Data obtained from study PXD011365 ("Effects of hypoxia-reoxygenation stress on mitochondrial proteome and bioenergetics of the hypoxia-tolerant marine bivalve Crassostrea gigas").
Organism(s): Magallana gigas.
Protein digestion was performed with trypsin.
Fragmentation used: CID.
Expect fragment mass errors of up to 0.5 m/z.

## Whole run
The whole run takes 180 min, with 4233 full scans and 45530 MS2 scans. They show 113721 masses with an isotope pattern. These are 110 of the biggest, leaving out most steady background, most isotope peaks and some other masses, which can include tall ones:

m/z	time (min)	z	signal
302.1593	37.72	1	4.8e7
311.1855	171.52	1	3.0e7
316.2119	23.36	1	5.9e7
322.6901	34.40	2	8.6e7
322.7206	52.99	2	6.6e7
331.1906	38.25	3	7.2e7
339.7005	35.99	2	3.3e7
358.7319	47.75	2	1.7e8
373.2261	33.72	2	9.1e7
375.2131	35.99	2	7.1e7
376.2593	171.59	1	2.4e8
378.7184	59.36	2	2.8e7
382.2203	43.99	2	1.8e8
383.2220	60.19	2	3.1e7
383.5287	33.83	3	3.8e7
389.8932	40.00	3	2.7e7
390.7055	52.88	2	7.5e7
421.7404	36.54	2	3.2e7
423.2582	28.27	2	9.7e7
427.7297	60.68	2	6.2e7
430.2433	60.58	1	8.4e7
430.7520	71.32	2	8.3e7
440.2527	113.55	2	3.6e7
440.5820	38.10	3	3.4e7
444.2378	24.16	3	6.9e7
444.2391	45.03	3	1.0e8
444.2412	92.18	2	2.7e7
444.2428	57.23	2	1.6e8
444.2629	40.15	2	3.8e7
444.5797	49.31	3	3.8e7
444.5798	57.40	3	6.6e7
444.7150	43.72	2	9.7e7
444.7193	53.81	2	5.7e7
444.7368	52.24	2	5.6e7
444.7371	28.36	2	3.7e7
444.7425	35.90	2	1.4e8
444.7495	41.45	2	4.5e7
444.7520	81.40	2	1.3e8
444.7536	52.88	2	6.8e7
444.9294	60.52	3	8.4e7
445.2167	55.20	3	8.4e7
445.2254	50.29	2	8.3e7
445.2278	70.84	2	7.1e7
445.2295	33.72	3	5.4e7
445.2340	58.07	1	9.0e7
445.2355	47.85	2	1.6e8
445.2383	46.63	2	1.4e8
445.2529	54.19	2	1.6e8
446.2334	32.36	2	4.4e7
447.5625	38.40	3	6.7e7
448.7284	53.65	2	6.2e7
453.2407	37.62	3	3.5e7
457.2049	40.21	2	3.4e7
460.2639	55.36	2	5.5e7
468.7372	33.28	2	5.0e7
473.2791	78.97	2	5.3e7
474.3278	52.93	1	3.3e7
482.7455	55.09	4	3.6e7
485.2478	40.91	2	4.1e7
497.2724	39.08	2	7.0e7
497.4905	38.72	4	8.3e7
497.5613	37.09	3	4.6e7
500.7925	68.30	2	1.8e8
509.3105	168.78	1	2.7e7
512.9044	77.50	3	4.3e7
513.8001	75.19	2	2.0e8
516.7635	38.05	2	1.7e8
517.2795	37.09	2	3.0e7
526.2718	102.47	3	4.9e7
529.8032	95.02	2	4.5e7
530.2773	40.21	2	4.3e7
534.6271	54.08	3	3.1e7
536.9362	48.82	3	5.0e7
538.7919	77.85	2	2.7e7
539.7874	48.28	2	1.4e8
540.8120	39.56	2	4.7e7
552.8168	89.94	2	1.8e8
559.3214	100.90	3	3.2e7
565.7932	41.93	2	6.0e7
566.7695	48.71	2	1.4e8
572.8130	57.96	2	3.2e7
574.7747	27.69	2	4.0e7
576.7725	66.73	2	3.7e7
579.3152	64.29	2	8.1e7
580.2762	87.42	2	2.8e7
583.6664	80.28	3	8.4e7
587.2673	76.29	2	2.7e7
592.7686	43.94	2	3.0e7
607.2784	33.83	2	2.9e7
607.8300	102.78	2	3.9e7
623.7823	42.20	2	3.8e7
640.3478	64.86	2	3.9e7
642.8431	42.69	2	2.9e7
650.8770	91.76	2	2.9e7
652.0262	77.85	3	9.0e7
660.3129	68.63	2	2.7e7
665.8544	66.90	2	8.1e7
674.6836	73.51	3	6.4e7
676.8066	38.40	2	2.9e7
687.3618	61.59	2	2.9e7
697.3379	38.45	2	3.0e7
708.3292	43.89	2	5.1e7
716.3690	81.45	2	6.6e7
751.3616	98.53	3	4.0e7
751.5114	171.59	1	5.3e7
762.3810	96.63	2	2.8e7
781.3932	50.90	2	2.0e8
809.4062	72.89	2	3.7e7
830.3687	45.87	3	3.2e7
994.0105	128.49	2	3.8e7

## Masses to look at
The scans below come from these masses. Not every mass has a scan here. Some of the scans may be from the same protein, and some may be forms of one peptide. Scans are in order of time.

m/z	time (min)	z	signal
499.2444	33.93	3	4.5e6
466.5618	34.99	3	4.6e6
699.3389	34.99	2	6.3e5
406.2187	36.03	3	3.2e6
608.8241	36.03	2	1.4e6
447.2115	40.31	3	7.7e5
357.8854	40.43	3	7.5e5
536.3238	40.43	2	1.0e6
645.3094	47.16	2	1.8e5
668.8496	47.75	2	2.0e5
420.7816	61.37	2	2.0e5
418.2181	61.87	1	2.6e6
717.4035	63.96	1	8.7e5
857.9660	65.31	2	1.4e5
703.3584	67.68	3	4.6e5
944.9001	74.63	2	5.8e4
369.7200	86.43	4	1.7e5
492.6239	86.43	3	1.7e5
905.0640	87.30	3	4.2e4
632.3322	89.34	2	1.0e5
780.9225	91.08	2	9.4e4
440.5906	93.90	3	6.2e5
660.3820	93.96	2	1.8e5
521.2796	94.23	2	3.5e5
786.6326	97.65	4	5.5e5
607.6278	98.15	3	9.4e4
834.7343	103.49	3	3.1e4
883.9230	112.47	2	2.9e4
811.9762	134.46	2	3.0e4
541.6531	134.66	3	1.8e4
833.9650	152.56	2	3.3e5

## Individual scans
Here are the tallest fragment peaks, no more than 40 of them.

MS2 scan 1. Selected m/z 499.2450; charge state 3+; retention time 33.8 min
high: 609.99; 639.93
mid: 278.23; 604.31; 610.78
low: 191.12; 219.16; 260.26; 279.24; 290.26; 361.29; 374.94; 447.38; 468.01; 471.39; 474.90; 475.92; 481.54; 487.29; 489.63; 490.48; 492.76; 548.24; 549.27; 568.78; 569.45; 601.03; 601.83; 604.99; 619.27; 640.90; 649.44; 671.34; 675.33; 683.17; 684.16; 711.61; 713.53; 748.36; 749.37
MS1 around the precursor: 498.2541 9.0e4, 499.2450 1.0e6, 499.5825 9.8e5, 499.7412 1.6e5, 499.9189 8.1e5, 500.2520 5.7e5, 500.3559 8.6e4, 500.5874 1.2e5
Fragment assignments: 278.23: y2 +MK | 474.90: y8++ | 548.24: b4 | 609.99: b10++ | 675.33: b11++ +M | 549.27: b4 isotope
First choice: RFEDAEVQKDMK, firm
From: Stress-70 protein, mitochondrial (CGI_10016162, K1P9D0, Magallana gigas)

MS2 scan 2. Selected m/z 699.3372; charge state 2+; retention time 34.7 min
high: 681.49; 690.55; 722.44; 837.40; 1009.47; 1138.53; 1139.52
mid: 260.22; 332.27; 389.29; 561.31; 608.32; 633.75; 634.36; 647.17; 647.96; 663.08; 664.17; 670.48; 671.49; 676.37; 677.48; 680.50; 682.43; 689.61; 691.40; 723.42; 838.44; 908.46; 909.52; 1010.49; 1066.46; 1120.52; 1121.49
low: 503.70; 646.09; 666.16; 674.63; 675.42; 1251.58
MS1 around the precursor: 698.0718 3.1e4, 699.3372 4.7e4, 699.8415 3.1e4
Fragment assignments: 332.27: y3 +GQK | 608.32: y5 +YL | 722.44: y6 +N | 837.40: y7 +D | 908.46: y8 +A | 1009.47: y9 +T | 1138.53: y10 +E | 260.22: b2 +MK | 389.29: b3 +E | 561.31: b5 +TA | 676.37: b6 +D | 1066.46: b9 +NYL | 1251.58: b11 +GQ | 1120.52: y10-H2O | 690.55: parent-H2O++ | 723.42: y6 isotope | 838.44: y7 isotope | 909.52: y8 isotope | 1010.49: y9 isotope | 1139.52: y10 isotope
First choice: MKETADNYLGQK, firm
From: Stress-70 protein, mitochondrial (CGI_10016162, K1P9D0, Magallana gigas)

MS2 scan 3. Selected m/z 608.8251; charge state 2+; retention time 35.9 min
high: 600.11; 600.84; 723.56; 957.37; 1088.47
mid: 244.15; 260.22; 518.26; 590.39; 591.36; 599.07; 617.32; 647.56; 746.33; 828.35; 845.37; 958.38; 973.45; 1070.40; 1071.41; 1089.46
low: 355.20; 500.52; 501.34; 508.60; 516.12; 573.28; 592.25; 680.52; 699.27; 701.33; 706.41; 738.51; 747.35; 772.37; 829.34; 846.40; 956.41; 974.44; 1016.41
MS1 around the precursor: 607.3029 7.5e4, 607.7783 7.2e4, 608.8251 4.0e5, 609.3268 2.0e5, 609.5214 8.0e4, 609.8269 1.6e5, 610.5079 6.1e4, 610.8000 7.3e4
Fragment assignments: 260.22: y2 +LK | 518.26: y4 +EE | 617.32: y5 +V | 746.33: y6 +E | 845.37: y7 +V | 973.45: y8 +Q | 1088.47: y9 +D | 244.15: b2 +KD | 699.27: b6 | 828.35: b7 +E | 957.37: b8 +E | 1070.40: b9 +L | 956.41: y8-NH3 | 355.20: b3-NH3 | 747.35: y6 isotope | 846.40: y7 isotope | 958.38: b8 isotope | 974.44: y8 isotope | 1089.46: y9 isotope
First choice: KDQVEVEELK, firm
From: Stress-70 protein, mitochondrial (CGI_10016162, K1P9D0, Magallana gigas)

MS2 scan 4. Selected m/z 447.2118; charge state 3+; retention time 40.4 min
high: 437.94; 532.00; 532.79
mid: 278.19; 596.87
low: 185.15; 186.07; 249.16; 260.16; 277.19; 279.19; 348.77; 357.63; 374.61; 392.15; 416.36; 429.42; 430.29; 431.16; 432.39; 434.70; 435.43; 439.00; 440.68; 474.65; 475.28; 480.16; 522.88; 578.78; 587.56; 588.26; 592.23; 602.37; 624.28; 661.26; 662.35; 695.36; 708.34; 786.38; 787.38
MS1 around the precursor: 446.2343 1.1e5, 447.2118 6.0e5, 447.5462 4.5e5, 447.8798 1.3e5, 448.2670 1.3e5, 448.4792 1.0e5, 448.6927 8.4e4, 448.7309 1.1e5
Relative to scan 1, this peptide measures about 156.10 Da lighter. Shared peaks include that scan's y2. Moved by the same mass, divided by the ion's charge: that scan's b4 to 392.15 (b3 here), b10++ to 532.00 (b9++ here).
Fragment assignments: 278.19: y2 +MK | 374.61: y6++ | 596.87: y10++ | 277.19: b2 +FE | 392.15: b3 +D | 592.23: b5 +AE | 532.00: b9++ | 260.16: y2-H2O | 249.16: a2
First choice: FEDAEVQKDMK, firm
From: Stress-70 protein, mitochondrial (CGI_10016162, K1P9D0, Magallana gigas)

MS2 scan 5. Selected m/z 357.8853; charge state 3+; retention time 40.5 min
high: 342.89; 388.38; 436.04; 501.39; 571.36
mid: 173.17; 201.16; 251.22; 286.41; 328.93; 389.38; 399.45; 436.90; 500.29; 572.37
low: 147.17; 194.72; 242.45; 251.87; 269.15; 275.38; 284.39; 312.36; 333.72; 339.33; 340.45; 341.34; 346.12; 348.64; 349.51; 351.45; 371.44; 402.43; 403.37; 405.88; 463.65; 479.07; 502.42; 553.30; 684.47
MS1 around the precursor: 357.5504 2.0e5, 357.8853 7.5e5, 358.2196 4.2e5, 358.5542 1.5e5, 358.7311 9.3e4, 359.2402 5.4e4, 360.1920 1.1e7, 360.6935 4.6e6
Fragment assignments: 147.17: y1 +K | 275.38: y2 +Q | 388.38: y3 +L | 194.72: y3++ | 501.39: y4 +L | 351.45: y6++ +EA | 500.29: b4 | 571.36: b5 +A | 286.41: b5++ | 684.47: b6 +L | 342.89: b6++ | 399.45: b7++ +L | 333.72: b6-H2O++ | 389.38: y3 isotope | 502.42: y4 isotope
First choice: KIEEALLQK, firm
From: Small ribosomal subunit protein mS25 (A0A8W8LK08, Magallana gigas)

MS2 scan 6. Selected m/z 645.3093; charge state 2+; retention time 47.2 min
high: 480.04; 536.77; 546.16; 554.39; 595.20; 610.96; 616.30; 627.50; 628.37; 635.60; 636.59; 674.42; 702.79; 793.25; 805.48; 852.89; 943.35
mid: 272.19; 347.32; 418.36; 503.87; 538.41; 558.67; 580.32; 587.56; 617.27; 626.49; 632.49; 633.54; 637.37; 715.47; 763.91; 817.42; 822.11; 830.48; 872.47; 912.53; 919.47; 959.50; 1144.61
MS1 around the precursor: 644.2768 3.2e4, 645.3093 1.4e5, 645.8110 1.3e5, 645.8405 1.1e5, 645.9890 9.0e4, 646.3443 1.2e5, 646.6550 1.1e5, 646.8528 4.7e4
Fragment assignments: 347.32: y3 +SLK | 418.36: y4 +A | 674.42: y6 +QQ | 805.48: y7 +M | 919.47: y8 +N | 503.87: y9++ +S | 554.39: y10++ +T | 616.30: b6 | 872.47: b8 +QQ | 943.35: b9 +A | 636.59: parent-H2O++ | 617.27: b6 isotope
First choice: [-17.0265]-QATSNMQQASLK, firm
From: Stress-70 protein, mitochondrial (CGI_10016162, K1P9D0, Magallana gigas)

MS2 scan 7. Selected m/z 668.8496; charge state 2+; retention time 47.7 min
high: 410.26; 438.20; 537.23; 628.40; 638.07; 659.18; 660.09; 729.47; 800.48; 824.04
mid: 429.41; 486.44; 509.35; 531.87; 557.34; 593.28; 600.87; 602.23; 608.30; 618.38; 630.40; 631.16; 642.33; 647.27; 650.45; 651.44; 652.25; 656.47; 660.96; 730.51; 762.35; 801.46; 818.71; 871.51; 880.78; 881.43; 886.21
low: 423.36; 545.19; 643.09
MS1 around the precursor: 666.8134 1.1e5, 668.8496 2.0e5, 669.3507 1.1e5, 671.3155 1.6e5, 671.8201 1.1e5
Fragment assignments: 486.44: y4 | 557.34: y5 +A | 628.40: y6 +A | 729.47: y7 +T | 800.48: y8 +A | 531.87: y10++ +YV | 438.20: b3 +[-17.0265]-QYY | 537.23: b4 +V | 608.30: b5 +A | 762.35: b7-H2O | 410.26: a3 | 509.35: a4 | 660.09: parent-H2O++ | 730.51: y7 isotope | 801.46: y8 isotope
First choice: [-17.0265]-QYYVATAANKPK, firm
From: VWFA domain-containing protein (A0A8W8JZU7, Magallana gigas)

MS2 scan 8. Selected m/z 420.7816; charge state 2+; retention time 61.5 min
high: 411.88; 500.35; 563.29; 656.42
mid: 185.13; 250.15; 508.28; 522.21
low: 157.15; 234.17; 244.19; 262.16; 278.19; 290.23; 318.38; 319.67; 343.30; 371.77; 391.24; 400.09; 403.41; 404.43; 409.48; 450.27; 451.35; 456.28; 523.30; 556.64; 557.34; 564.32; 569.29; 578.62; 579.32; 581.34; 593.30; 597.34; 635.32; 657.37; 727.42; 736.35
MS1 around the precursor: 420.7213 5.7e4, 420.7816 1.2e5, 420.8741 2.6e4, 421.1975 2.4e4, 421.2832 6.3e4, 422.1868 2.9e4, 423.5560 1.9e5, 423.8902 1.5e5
Fragment assignments: 343.30: y3 +VPK | 456.28: y4 +L | 656.42: y6 +SL | 727.42: y7 +A | 185.13: b2 +LA | 597.34: b6 | 579.32: b6-H2O | 157.15: a2 | 411.88: parent-H2O++ | 657.37: y6 isotope
First choice: LASLLVPK, firm
From: Arf-GAP with dual PH domain-containing protein 1 (A0A8W8IG83, Magallana gigas)

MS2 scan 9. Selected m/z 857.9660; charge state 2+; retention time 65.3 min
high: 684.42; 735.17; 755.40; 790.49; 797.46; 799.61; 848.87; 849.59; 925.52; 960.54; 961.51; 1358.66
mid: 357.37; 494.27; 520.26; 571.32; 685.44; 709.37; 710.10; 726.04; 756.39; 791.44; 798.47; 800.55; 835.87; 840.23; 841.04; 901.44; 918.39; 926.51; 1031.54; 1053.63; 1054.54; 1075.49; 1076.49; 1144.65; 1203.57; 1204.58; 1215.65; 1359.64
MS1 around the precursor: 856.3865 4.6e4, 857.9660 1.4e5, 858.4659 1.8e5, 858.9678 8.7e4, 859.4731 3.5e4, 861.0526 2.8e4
Relative to scan 5, the neutral mass is about 643.28 Da heavier. Recurring here: scan 5's b5 and b6. Shifted by that mass: that scan's y1 to 790.49 (y7 here), y2 to 918.39 (y8 here), y3 to 1031.54 (y9 here), y4 to 1144.65 (y10 here).
Fragment assignments: 790.49: y7 | 918.39: y8 +Q | 1031.54: y9 +L | 1144.65: y10 +L | 1215.65: y11 +A | 571.32: b5 | 684.42: b6 +L | 797.46: b7 +L | 925.52: b8 +Q | 1053.63: b9 +K | 735.17: b13++ | 799.61: b14++ +E | 901.44: y8-NH3 | 848.87: parent-H2O++ | 685.44: b6 isotope | 791.44: y7 isotope | 798.47: b7 isotope | 926.51: b8 isotope | 1054.54: b9 isotope
First choice: KIEEALLQKGQETEV, firm
From: Small ribosomal subunit protein mS25 (A0A8W8LK08, Magallana gigas)

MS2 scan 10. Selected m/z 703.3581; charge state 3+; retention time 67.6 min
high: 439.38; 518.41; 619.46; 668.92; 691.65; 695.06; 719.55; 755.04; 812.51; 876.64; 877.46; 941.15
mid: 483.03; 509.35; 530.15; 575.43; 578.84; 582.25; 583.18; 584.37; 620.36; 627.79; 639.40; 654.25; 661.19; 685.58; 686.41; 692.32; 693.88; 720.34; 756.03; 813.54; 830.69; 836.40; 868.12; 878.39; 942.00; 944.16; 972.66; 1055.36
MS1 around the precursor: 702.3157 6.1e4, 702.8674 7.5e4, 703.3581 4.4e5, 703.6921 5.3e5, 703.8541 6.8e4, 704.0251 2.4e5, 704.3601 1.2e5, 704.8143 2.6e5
Fragment assignments: 530.15: y5 | 439.38: y8++ +PHI | 483.03: y9++ +S | 518.41: y10++ +A | 619.46: y12++ +SD | 668.92: y13++ +V | 719.55: y14++ +T | 755.04: y15++ +A | 812.51: y16++ +D | 876.64: y17++ +Q | 941.15: y18++ +E | 627.79: y18+++ | 582.25: b5-H2O | 583.18: b5-NH3 | 654.25: b6-NH3 | 944.16: b18-H2O++ | 972.66: b19-H2O++
First choice: QVEQDATVSDASPHIVNIGK, firm
From: F-actin-capping protein subunit beta (A0A8W8KF29, Magallana gigas)

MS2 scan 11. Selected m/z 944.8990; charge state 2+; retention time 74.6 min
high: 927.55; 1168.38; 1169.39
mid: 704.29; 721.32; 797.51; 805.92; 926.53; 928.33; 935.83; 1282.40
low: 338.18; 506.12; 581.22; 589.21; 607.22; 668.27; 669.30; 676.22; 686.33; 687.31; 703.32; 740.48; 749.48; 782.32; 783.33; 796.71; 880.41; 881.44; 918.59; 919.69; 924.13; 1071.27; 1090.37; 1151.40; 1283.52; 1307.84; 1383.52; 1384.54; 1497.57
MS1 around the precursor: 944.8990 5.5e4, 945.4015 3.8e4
Fragment assignments: 338.18: y2 +YR | 581.22: y4 +NE | 668.27: y5 +S | 782.32: y6 +N | 1071.27: y8 +EC[+57.0215] | 1168.38: y9 +P | 1282.40: y10 +N | 1383.52: y11 +T | 1497.57: y12 +N | 749.48: y12++ | 805.92: y13++ +L | 506.12: b4 | 607.22: b5 +T | 721.32: b6 +N | 1151.40: y9-NH3 | 740.48: y12-H2O++ | 589.21: b5-H2O | 703.32: b6-H2O | 704.29: b6-NH3 | 1090.37: b9-NH3 | 935.83: parent-H2O++ | 669.30: y5 isotope | 783.33: y6 isotope | 1169.39: y9 isotope | 1283.52: y10 isotope | 1384.54: y11 isotope
First choice: MFLNTNPEC[+57.0215]NSNEYR, firm
From: VWFA domain-containing protein (A0A8W8JZU7, Magallana gigas)

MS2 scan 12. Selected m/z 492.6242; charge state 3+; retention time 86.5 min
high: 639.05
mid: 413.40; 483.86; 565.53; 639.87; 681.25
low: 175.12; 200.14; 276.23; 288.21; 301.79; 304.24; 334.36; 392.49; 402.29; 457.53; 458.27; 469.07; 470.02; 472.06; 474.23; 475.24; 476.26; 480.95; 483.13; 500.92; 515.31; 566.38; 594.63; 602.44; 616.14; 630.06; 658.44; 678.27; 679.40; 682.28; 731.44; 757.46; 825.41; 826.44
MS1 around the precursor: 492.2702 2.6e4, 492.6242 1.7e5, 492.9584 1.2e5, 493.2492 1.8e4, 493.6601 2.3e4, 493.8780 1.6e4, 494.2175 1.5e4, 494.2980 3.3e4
Fragment assignments: 175.12: y1 +R | 402.29: y3 +VK | 602.44: y5 +SL | 731.44: y6 +E | 500.92: y9++ +GIV | 565.53: y10++ +E | 639.05: y11++ +F | 469.07: y12+++ +K | 200.14: b2 +AK | 458.27: b4-H2O
First choice: AKFEGIVESLVKR, firm
From: Stress-70 protein, mitochondrial (CGI_10016162, K1P9D0, Magallana gigas)

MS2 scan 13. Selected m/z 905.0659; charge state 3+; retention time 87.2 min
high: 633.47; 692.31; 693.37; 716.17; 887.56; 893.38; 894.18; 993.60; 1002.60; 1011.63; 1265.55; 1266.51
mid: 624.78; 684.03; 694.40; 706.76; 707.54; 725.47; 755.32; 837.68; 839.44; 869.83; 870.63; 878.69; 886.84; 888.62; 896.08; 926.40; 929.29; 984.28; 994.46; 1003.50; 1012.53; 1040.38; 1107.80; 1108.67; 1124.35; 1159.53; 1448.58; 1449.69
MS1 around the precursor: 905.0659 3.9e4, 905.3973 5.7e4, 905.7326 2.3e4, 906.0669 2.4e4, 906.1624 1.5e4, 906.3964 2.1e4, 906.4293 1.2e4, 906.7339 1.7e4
Fragment assignments: 692.31: y5 | 839.44: y6 +F | 926.40: y7 +S | 1040.38: y8 +N | 1265.55: y10 +PQ | 633.47: y10++ | 684.03: y11++ +T | 1107.80: y18++ | 1159.53: b10 | 1448.58: b13 +STT | 837.68: b15++ +PQ | 1011.63: b18++ +NSF | 1124.35: b20++ +PQ | 1002.60: b18-H2O++ | 755.32: a7 | 693.37: y5 isotope | 1266.51: y10 isotope | 1449.69: b13 isotope
First choice: GAIEQHFNDFSTTPQNSFPQC[+57.0215]C[+57.0215]K, good
From: VWFA domain-containing protein (A0A8W8JZU7, Magallana gigas)

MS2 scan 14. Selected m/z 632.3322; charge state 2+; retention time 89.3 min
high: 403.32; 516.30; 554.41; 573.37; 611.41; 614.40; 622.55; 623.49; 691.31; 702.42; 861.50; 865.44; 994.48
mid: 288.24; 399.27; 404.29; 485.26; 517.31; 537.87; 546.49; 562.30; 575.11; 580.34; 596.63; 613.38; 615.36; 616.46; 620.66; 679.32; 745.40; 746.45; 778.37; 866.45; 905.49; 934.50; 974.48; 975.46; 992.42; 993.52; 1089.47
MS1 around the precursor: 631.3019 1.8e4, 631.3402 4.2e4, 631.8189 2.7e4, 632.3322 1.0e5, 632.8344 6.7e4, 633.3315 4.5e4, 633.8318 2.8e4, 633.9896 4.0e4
Fragment assignments: 403.32: y3 +EVR | 516.30: y4 +I | 573.37: y5 +G | 702.42: y6 +E | 865.44: y7 +Y | 994.48: y8 +E | 554.41: y9++ +L | 399.27: b4 | 562.30: b5 +Y | 691.31: b6 +E | 861.50: b8 +GI | 1089.47: b10 +EV | 623.49: parent-H2O++ | 404.29: y3 isotope | 866.45: y7 isotope
First choice: GVLEYEGIEVR, firm
From: a variant or close relative of VWFA domain-containing protein (A0A8W8JZU7, Magallana gigas)

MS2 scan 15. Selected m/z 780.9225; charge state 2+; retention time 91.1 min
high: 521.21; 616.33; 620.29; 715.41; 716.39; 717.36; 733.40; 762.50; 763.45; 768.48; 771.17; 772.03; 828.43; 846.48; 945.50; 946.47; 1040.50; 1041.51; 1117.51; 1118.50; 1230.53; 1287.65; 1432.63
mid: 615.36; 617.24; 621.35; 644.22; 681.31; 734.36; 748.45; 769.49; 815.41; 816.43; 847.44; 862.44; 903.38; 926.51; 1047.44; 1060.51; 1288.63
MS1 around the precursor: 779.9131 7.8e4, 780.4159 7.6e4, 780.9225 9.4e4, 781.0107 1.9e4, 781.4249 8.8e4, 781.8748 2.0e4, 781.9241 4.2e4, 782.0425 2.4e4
Fragment assignments: 521.21: y5 | 620.29: y6 +V | 733.40: y7 +L | 846.48: y8 +I | 945.50: y9 +V | 1060.51: y10 +D | 1117.51: y11 +G | 1230.53: y12 +I | 1432.63: y14 +SD | 616.33: b6 | 715.41: b7 +V | 828.43: b8 +I | 1040.50: b10 +LV | 772.03: parent-H2O++ | 617.24: b6 isotope | 621.35: y6 isotope | 734.36: y7 isotope | 847.44: y8 isotope | 946.47: y9 isotope | 1041.51: b10 isotope | 1118.50: y11 isotope
First choice: KSDIGDVILVGGMTR, firm
From: Stress-70 protein, mitochondrial (CGI_10016162, K1P9D0, Magallana gigas)

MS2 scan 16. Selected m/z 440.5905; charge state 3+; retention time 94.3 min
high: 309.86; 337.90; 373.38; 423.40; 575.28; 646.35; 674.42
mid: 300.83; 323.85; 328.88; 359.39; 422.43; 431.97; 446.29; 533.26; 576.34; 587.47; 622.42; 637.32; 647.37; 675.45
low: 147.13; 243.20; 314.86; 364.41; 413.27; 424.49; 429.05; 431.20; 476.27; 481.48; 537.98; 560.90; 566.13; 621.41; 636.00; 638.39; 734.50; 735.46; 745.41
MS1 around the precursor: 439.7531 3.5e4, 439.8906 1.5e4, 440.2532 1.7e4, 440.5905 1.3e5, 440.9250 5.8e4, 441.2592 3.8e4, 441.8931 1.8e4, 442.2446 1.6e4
Compared with scan 12, the neutral mass is about 156.10 Da lighter. Moved by the same mass, divided by the ion's charge: that scan's y5 to 446.29 (y4 here), y6 to 575.28 (y5 here), y11++ to 560.90 (y10++ here).
Fragment assignments: 147.13: y1 +K | 359.39: y3 +LV | 446.29: y4 +S | 575.28: y5 +E | 674.42: y6 +V | 337.90: y6++ | 560.90: y10++ | 476.27: b4 | 533.26: b5 +G | 646.35: b6 +I | 323.85: b6++ | 745.41: b7 +V | 373.38: b7++ | 481.48: b9++ +ES | 537.98: b10++ +L | 587.47: b11++ +V | 328.88: y6-H2O++ | 314.86: b6-H2O++ | 364.41: b7-H2O++ | 576.34: y5 isotope | 647.37: b6 isotope | 675.45: y6 isotope
First choice: AKFEGIVESLVK, firm
From: Stress-70 protein, mitochondrial (CGI_10016162, K1P9D0, Magallana gigas)

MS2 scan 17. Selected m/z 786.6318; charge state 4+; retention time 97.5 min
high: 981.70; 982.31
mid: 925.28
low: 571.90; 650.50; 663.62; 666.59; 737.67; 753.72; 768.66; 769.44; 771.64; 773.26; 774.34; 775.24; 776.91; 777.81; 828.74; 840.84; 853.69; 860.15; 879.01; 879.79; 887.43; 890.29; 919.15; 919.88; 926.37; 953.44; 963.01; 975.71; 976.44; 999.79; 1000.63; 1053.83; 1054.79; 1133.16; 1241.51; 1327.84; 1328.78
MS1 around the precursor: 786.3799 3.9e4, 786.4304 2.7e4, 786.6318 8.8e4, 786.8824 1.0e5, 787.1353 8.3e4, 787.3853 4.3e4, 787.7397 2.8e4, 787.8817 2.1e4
Fragment assignments: none made
First choice: no peptide assigned

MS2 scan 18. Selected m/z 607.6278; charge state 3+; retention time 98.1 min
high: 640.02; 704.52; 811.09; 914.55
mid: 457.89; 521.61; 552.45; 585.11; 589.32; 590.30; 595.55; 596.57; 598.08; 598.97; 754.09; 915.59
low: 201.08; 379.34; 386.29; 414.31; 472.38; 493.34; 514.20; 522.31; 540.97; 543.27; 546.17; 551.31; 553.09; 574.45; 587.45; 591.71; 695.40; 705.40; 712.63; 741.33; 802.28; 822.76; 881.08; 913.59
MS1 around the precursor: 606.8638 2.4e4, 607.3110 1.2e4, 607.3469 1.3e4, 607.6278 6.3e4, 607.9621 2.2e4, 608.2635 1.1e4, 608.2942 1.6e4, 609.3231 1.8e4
Fragment assignments: 546.17: y9++ | 640.02: y11++ +GM | 704.52: y12++ +E | 754.09: y13++ +V | 811.09: y14++ +N | 540.97: y14+++ | 201.08: b2 +AE | 414.31: b4 +NV | 543.27: b5 +E | 695.40: y12-H2O++ | 386.29: a4
First choice: AENVEGMETKIEDSLR, good
From: Uncharacterized protein (A0A8W8NIP4, Magallana gigas)

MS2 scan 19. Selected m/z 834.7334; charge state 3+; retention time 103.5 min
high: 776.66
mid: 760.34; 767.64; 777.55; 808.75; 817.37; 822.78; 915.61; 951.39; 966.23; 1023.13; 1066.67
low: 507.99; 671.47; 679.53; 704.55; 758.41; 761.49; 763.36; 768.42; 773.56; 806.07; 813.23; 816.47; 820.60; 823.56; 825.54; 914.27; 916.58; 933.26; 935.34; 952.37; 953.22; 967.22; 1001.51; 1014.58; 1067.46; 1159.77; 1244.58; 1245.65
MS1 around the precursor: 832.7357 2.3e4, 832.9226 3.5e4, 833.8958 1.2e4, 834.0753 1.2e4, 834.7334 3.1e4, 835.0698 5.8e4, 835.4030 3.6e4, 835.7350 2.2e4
Fragment assignments: 1014.58: y9 | 507.99: y9++ | 1244.58: y11 +DD | 679.53: y12++ +L | 776.66: y14++ +PP | 915.61: y16++ +YD | 966.23: y17++ +T | 1023.13: y18++ +N | 1066.67: y19++ +S | 1159.77: y20++ +W | 951.39: b8 | 767.64: y14-H2O++ or y20-H2O+++ | 952.37: b8 isotope | 1245.65: y11 isotope
First choice: SPWSNTYDPPLDDGTLPSDRLR, good
From: F-actin-capping protein subunit beta (A0A8W8KF29, Magallana gigas)

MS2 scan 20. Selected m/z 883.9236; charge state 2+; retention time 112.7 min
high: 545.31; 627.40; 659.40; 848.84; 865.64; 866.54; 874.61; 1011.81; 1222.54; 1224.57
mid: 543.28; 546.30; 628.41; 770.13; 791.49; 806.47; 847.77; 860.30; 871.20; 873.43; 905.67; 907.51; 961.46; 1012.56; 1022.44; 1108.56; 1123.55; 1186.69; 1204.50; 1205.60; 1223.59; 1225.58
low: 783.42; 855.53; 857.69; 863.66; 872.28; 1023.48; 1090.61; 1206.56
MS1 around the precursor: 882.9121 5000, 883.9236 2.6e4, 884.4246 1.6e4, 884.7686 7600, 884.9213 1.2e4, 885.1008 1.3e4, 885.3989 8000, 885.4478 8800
Fragment assignments: 545.31: y4 | 659.40: y5 +N | 806.47: y6 +F | 907.51: y7 +T | 1022.44: y8 +D | 1123.55: y9 +T | 1224.57: y10 +T | 770.13: y13++ +SNI | 543.28: b5 | 860.30: b8 +TTD | 961.46: b9 +T | 1108.56: b10 +F | 1222.54: b11 +N | 627.40: b6-NH3 | 1090.61: b10-H2O | 1204.50: b11-H2O | 874.61: parent-H2O++ | 546.30: y4 isotope | 628.41: b6-NH3 isotope | 1023.48: y8 isotope | 1205.60: b11-H2O isotope | 1223.59: b11 isotope | 1225.58: y10 isotope
First choice: DLSNITTDTFNPC[+57.0215]IR, firm
From: Probable glycerol kinase (CGI_10026664, K1QZW9, Magallana gigas)

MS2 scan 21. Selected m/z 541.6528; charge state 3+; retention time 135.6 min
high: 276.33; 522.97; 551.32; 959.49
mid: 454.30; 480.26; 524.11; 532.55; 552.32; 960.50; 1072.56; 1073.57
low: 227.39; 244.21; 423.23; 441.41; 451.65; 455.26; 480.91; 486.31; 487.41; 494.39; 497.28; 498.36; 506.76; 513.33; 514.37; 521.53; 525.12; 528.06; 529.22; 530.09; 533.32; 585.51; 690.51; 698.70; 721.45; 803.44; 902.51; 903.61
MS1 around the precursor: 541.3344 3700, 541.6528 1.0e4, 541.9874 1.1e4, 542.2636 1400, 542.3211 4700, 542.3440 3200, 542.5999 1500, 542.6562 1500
Fragment assignments: 454.30: y4 | 551.32: y5 +P | 276.33: y5++ | 721.45: y7 +GI | 532.55: y10++ +MLV | 803.44: b7 | 902.51: b8 +V | 959.49: b9 +G | 480.26: b9++ | 1072.56: b10 +I | 585.51: b11++ +P | 455.26: y4 isotope | 552.32: y5 isotope | 903.61: b8 isotope | 960.50: b9 isotope | 1073.57: b10 isotope
First choice: LLGQFMLVGIPPAPR[+14.0157], good
From: Stress-70 protein, mitochondrial (CGI_10016162, K1P9D0, Magallana gigas)

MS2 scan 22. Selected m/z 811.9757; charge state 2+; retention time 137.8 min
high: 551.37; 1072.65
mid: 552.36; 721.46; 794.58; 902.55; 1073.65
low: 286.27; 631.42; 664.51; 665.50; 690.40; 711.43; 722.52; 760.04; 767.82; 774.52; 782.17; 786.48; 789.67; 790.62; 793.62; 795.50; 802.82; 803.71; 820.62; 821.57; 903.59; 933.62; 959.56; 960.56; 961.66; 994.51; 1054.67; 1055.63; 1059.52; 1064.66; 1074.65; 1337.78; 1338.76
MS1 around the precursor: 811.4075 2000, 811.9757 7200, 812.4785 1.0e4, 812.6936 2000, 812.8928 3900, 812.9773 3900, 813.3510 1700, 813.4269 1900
The same neutral mass as scan 21, in a different charge state, but 2 min later. Shared peaks include that scan's b8, b9, b10, y5 and y7.
Fragment assignments: 286.27: y2 +PR[+14.0157] | 551.37: y5 +PPA | 664.51: y6 +I | 721.46: y7 +G | 820.62: y8 +V | 933.62: y9 +L | 1064.66: y10 +M | 690.40: b6 | 902.55: b8 +LV | 959.56: b9 +G | 1072.65: b10 +I | 1337.78: b13 +PPA | 786.48: b7-NH3 | 1054.67: b10-H2O | 552.36: y5 isotope | 665.50: y6 isotope | 722.52: y7 isotope | 821.57: y8 isotope | 903.59: b8 isotope | 960.56: b9 isotope | 1073.65: b10 isotope | 1338.76: b13 isotope
First choice: LLGQFMLVGIPPAPR[+14.0157], good
From: Stress-70 protein, mitochondrial (CGI_10016162, K1P9D0, Magallana gigas)

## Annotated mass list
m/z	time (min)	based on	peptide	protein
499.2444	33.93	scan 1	RFEDAEVQKDMK	Stress-70 protein, mitochondrial (K1P9D0)
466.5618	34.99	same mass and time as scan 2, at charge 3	MKETADNYLGQK	Stress-70 protein, mitochondrial (K1P9D0)
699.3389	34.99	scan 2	MKETADNYLGQK	Stress-70 protein, mitochondrial (K1P9D0)
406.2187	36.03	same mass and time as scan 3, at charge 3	KDQVEVEELK	Stress-70 protein, mitochondrial (K1P9D0)
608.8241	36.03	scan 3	KDQVEVEELK	Stress-70 protein, mitochondrial (K1P9D0)
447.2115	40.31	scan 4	FEDAEVQKDMK	Stress-70 protein, mitochondrial (K1P9D0)
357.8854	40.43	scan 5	KIEEALLQK	Small ribosomal subunit protein mS25 (A0A8W8LK08)
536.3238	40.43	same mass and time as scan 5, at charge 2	KIEEALLQK	Small ribosomal subunit protein mS25 (A0A8W8LK08)
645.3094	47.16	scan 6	[-17.0265]-QATSNMQQASLK	Stress-70 protein, mitochondrial (K1P9D0)
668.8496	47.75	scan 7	[-17.0265]-QYYVATAANKPK	VWFA domain-containing protein (A0A8W8JZU7)
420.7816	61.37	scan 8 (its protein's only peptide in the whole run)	LASLLVPK	Arf-GAP with dual PH domain-containing protein 1 (A0A8W8IG83) (rests on one peptide)
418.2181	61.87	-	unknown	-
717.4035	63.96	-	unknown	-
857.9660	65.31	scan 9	KIEEALLQKGQETEV	Small ribosomal subunit protein mS25 (A0A8W8LK08)
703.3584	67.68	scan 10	QVEQDATVSDASPHIVNIGK	F-actin-capping protein subunit beta (A0A8W8KF29)
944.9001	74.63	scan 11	MFLNTNPEC[+57.0215]NSNEYR	VWFA domain-containing protein (A0A8W8JZU7)
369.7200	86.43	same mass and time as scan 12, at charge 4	AKFEGIVESLVKR	Stress-70 protein, mitochondrial (K1P9D0)
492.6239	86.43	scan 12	AKFEGIVESLVKR	Stress-70 protein, mitochondrial (K1P9D0)
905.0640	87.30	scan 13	GAIEQHFNDFSTTPQNSFPQC[+57.0215]C[+57.0215]K	VWFA domain-containing protein (A0A8W8JZU7)
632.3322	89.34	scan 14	GVLEYEGIEVR	a variant or close relative of VWFA domain-containing protein (A0A8W8JZU7)
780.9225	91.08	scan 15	KSDIGDVILVGGMTR	Stress-70 protein, mitochondrial (K1P9D0)
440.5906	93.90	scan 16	AKFEGIVESLVK	Stress-70 protein, mitochondrial (K1P9D0)
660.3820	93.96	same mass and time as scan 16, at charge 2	AKFEGIVESLVK	Stress-70 protein, mitochondrial (K1P9D0)
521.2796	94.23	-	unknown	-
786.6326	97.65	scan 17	unknown	-
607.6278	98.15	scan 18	AENVEGMETKIEDSLR	Uncharacterized protein (A0A8W8NIP4)
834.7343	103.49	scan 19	SPWSNTYDPPLDDGTLPSDRLR	F-actin-capping protein subunit beta (A0A8W8KF29)
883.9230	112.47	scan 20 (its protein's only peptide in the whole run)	DLSNITTDTFNPC[+57.0215]IR	Probable glycerol kinase (K1QZW9) (rests on one peptide)
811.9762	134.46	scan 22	LLGQFMLVGIPPAPR[+14.0157]	Stress-70 protein, mitochondrial (K1P9D0)
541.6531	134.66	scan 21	LLGQFMLVGIPPAPR[+14.0157]	Stress-70 protein, mitochondrial (K1P9D0)
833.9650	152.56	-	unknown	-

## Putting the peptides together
- Scans 1, 2, 3, 4, 6, 12, 15, 16, 21 and 22: 9 peptides of Stress-70 protein, mitochondrial (CGI_10016162, K1P9D0, Magallana gigas). These scans cover residues 143-154, 190-201, 365-377, 393-407, 515-529 and 641-662 of its 703 residues.
- Scans 5 and 9: 2 peptides of Small ribosomal subunit protein mS25 (A0A8W8LK08, Magallana gigas). These scans cover residues 179-193 of its 193 residues.
- Scans 7, 11, 13 and 14: 4 peptides of VWFA domain-containing protein (A0A8W8JZU7, Magallana gigas) or of its close relatives.
- Scans 10 and 19: 2 peptides of F-actin-capping protein subunit beta (A0A8W8KF29, Magallana gigas). These scans cover residues 73-94 and 196-215 of its 273 residues.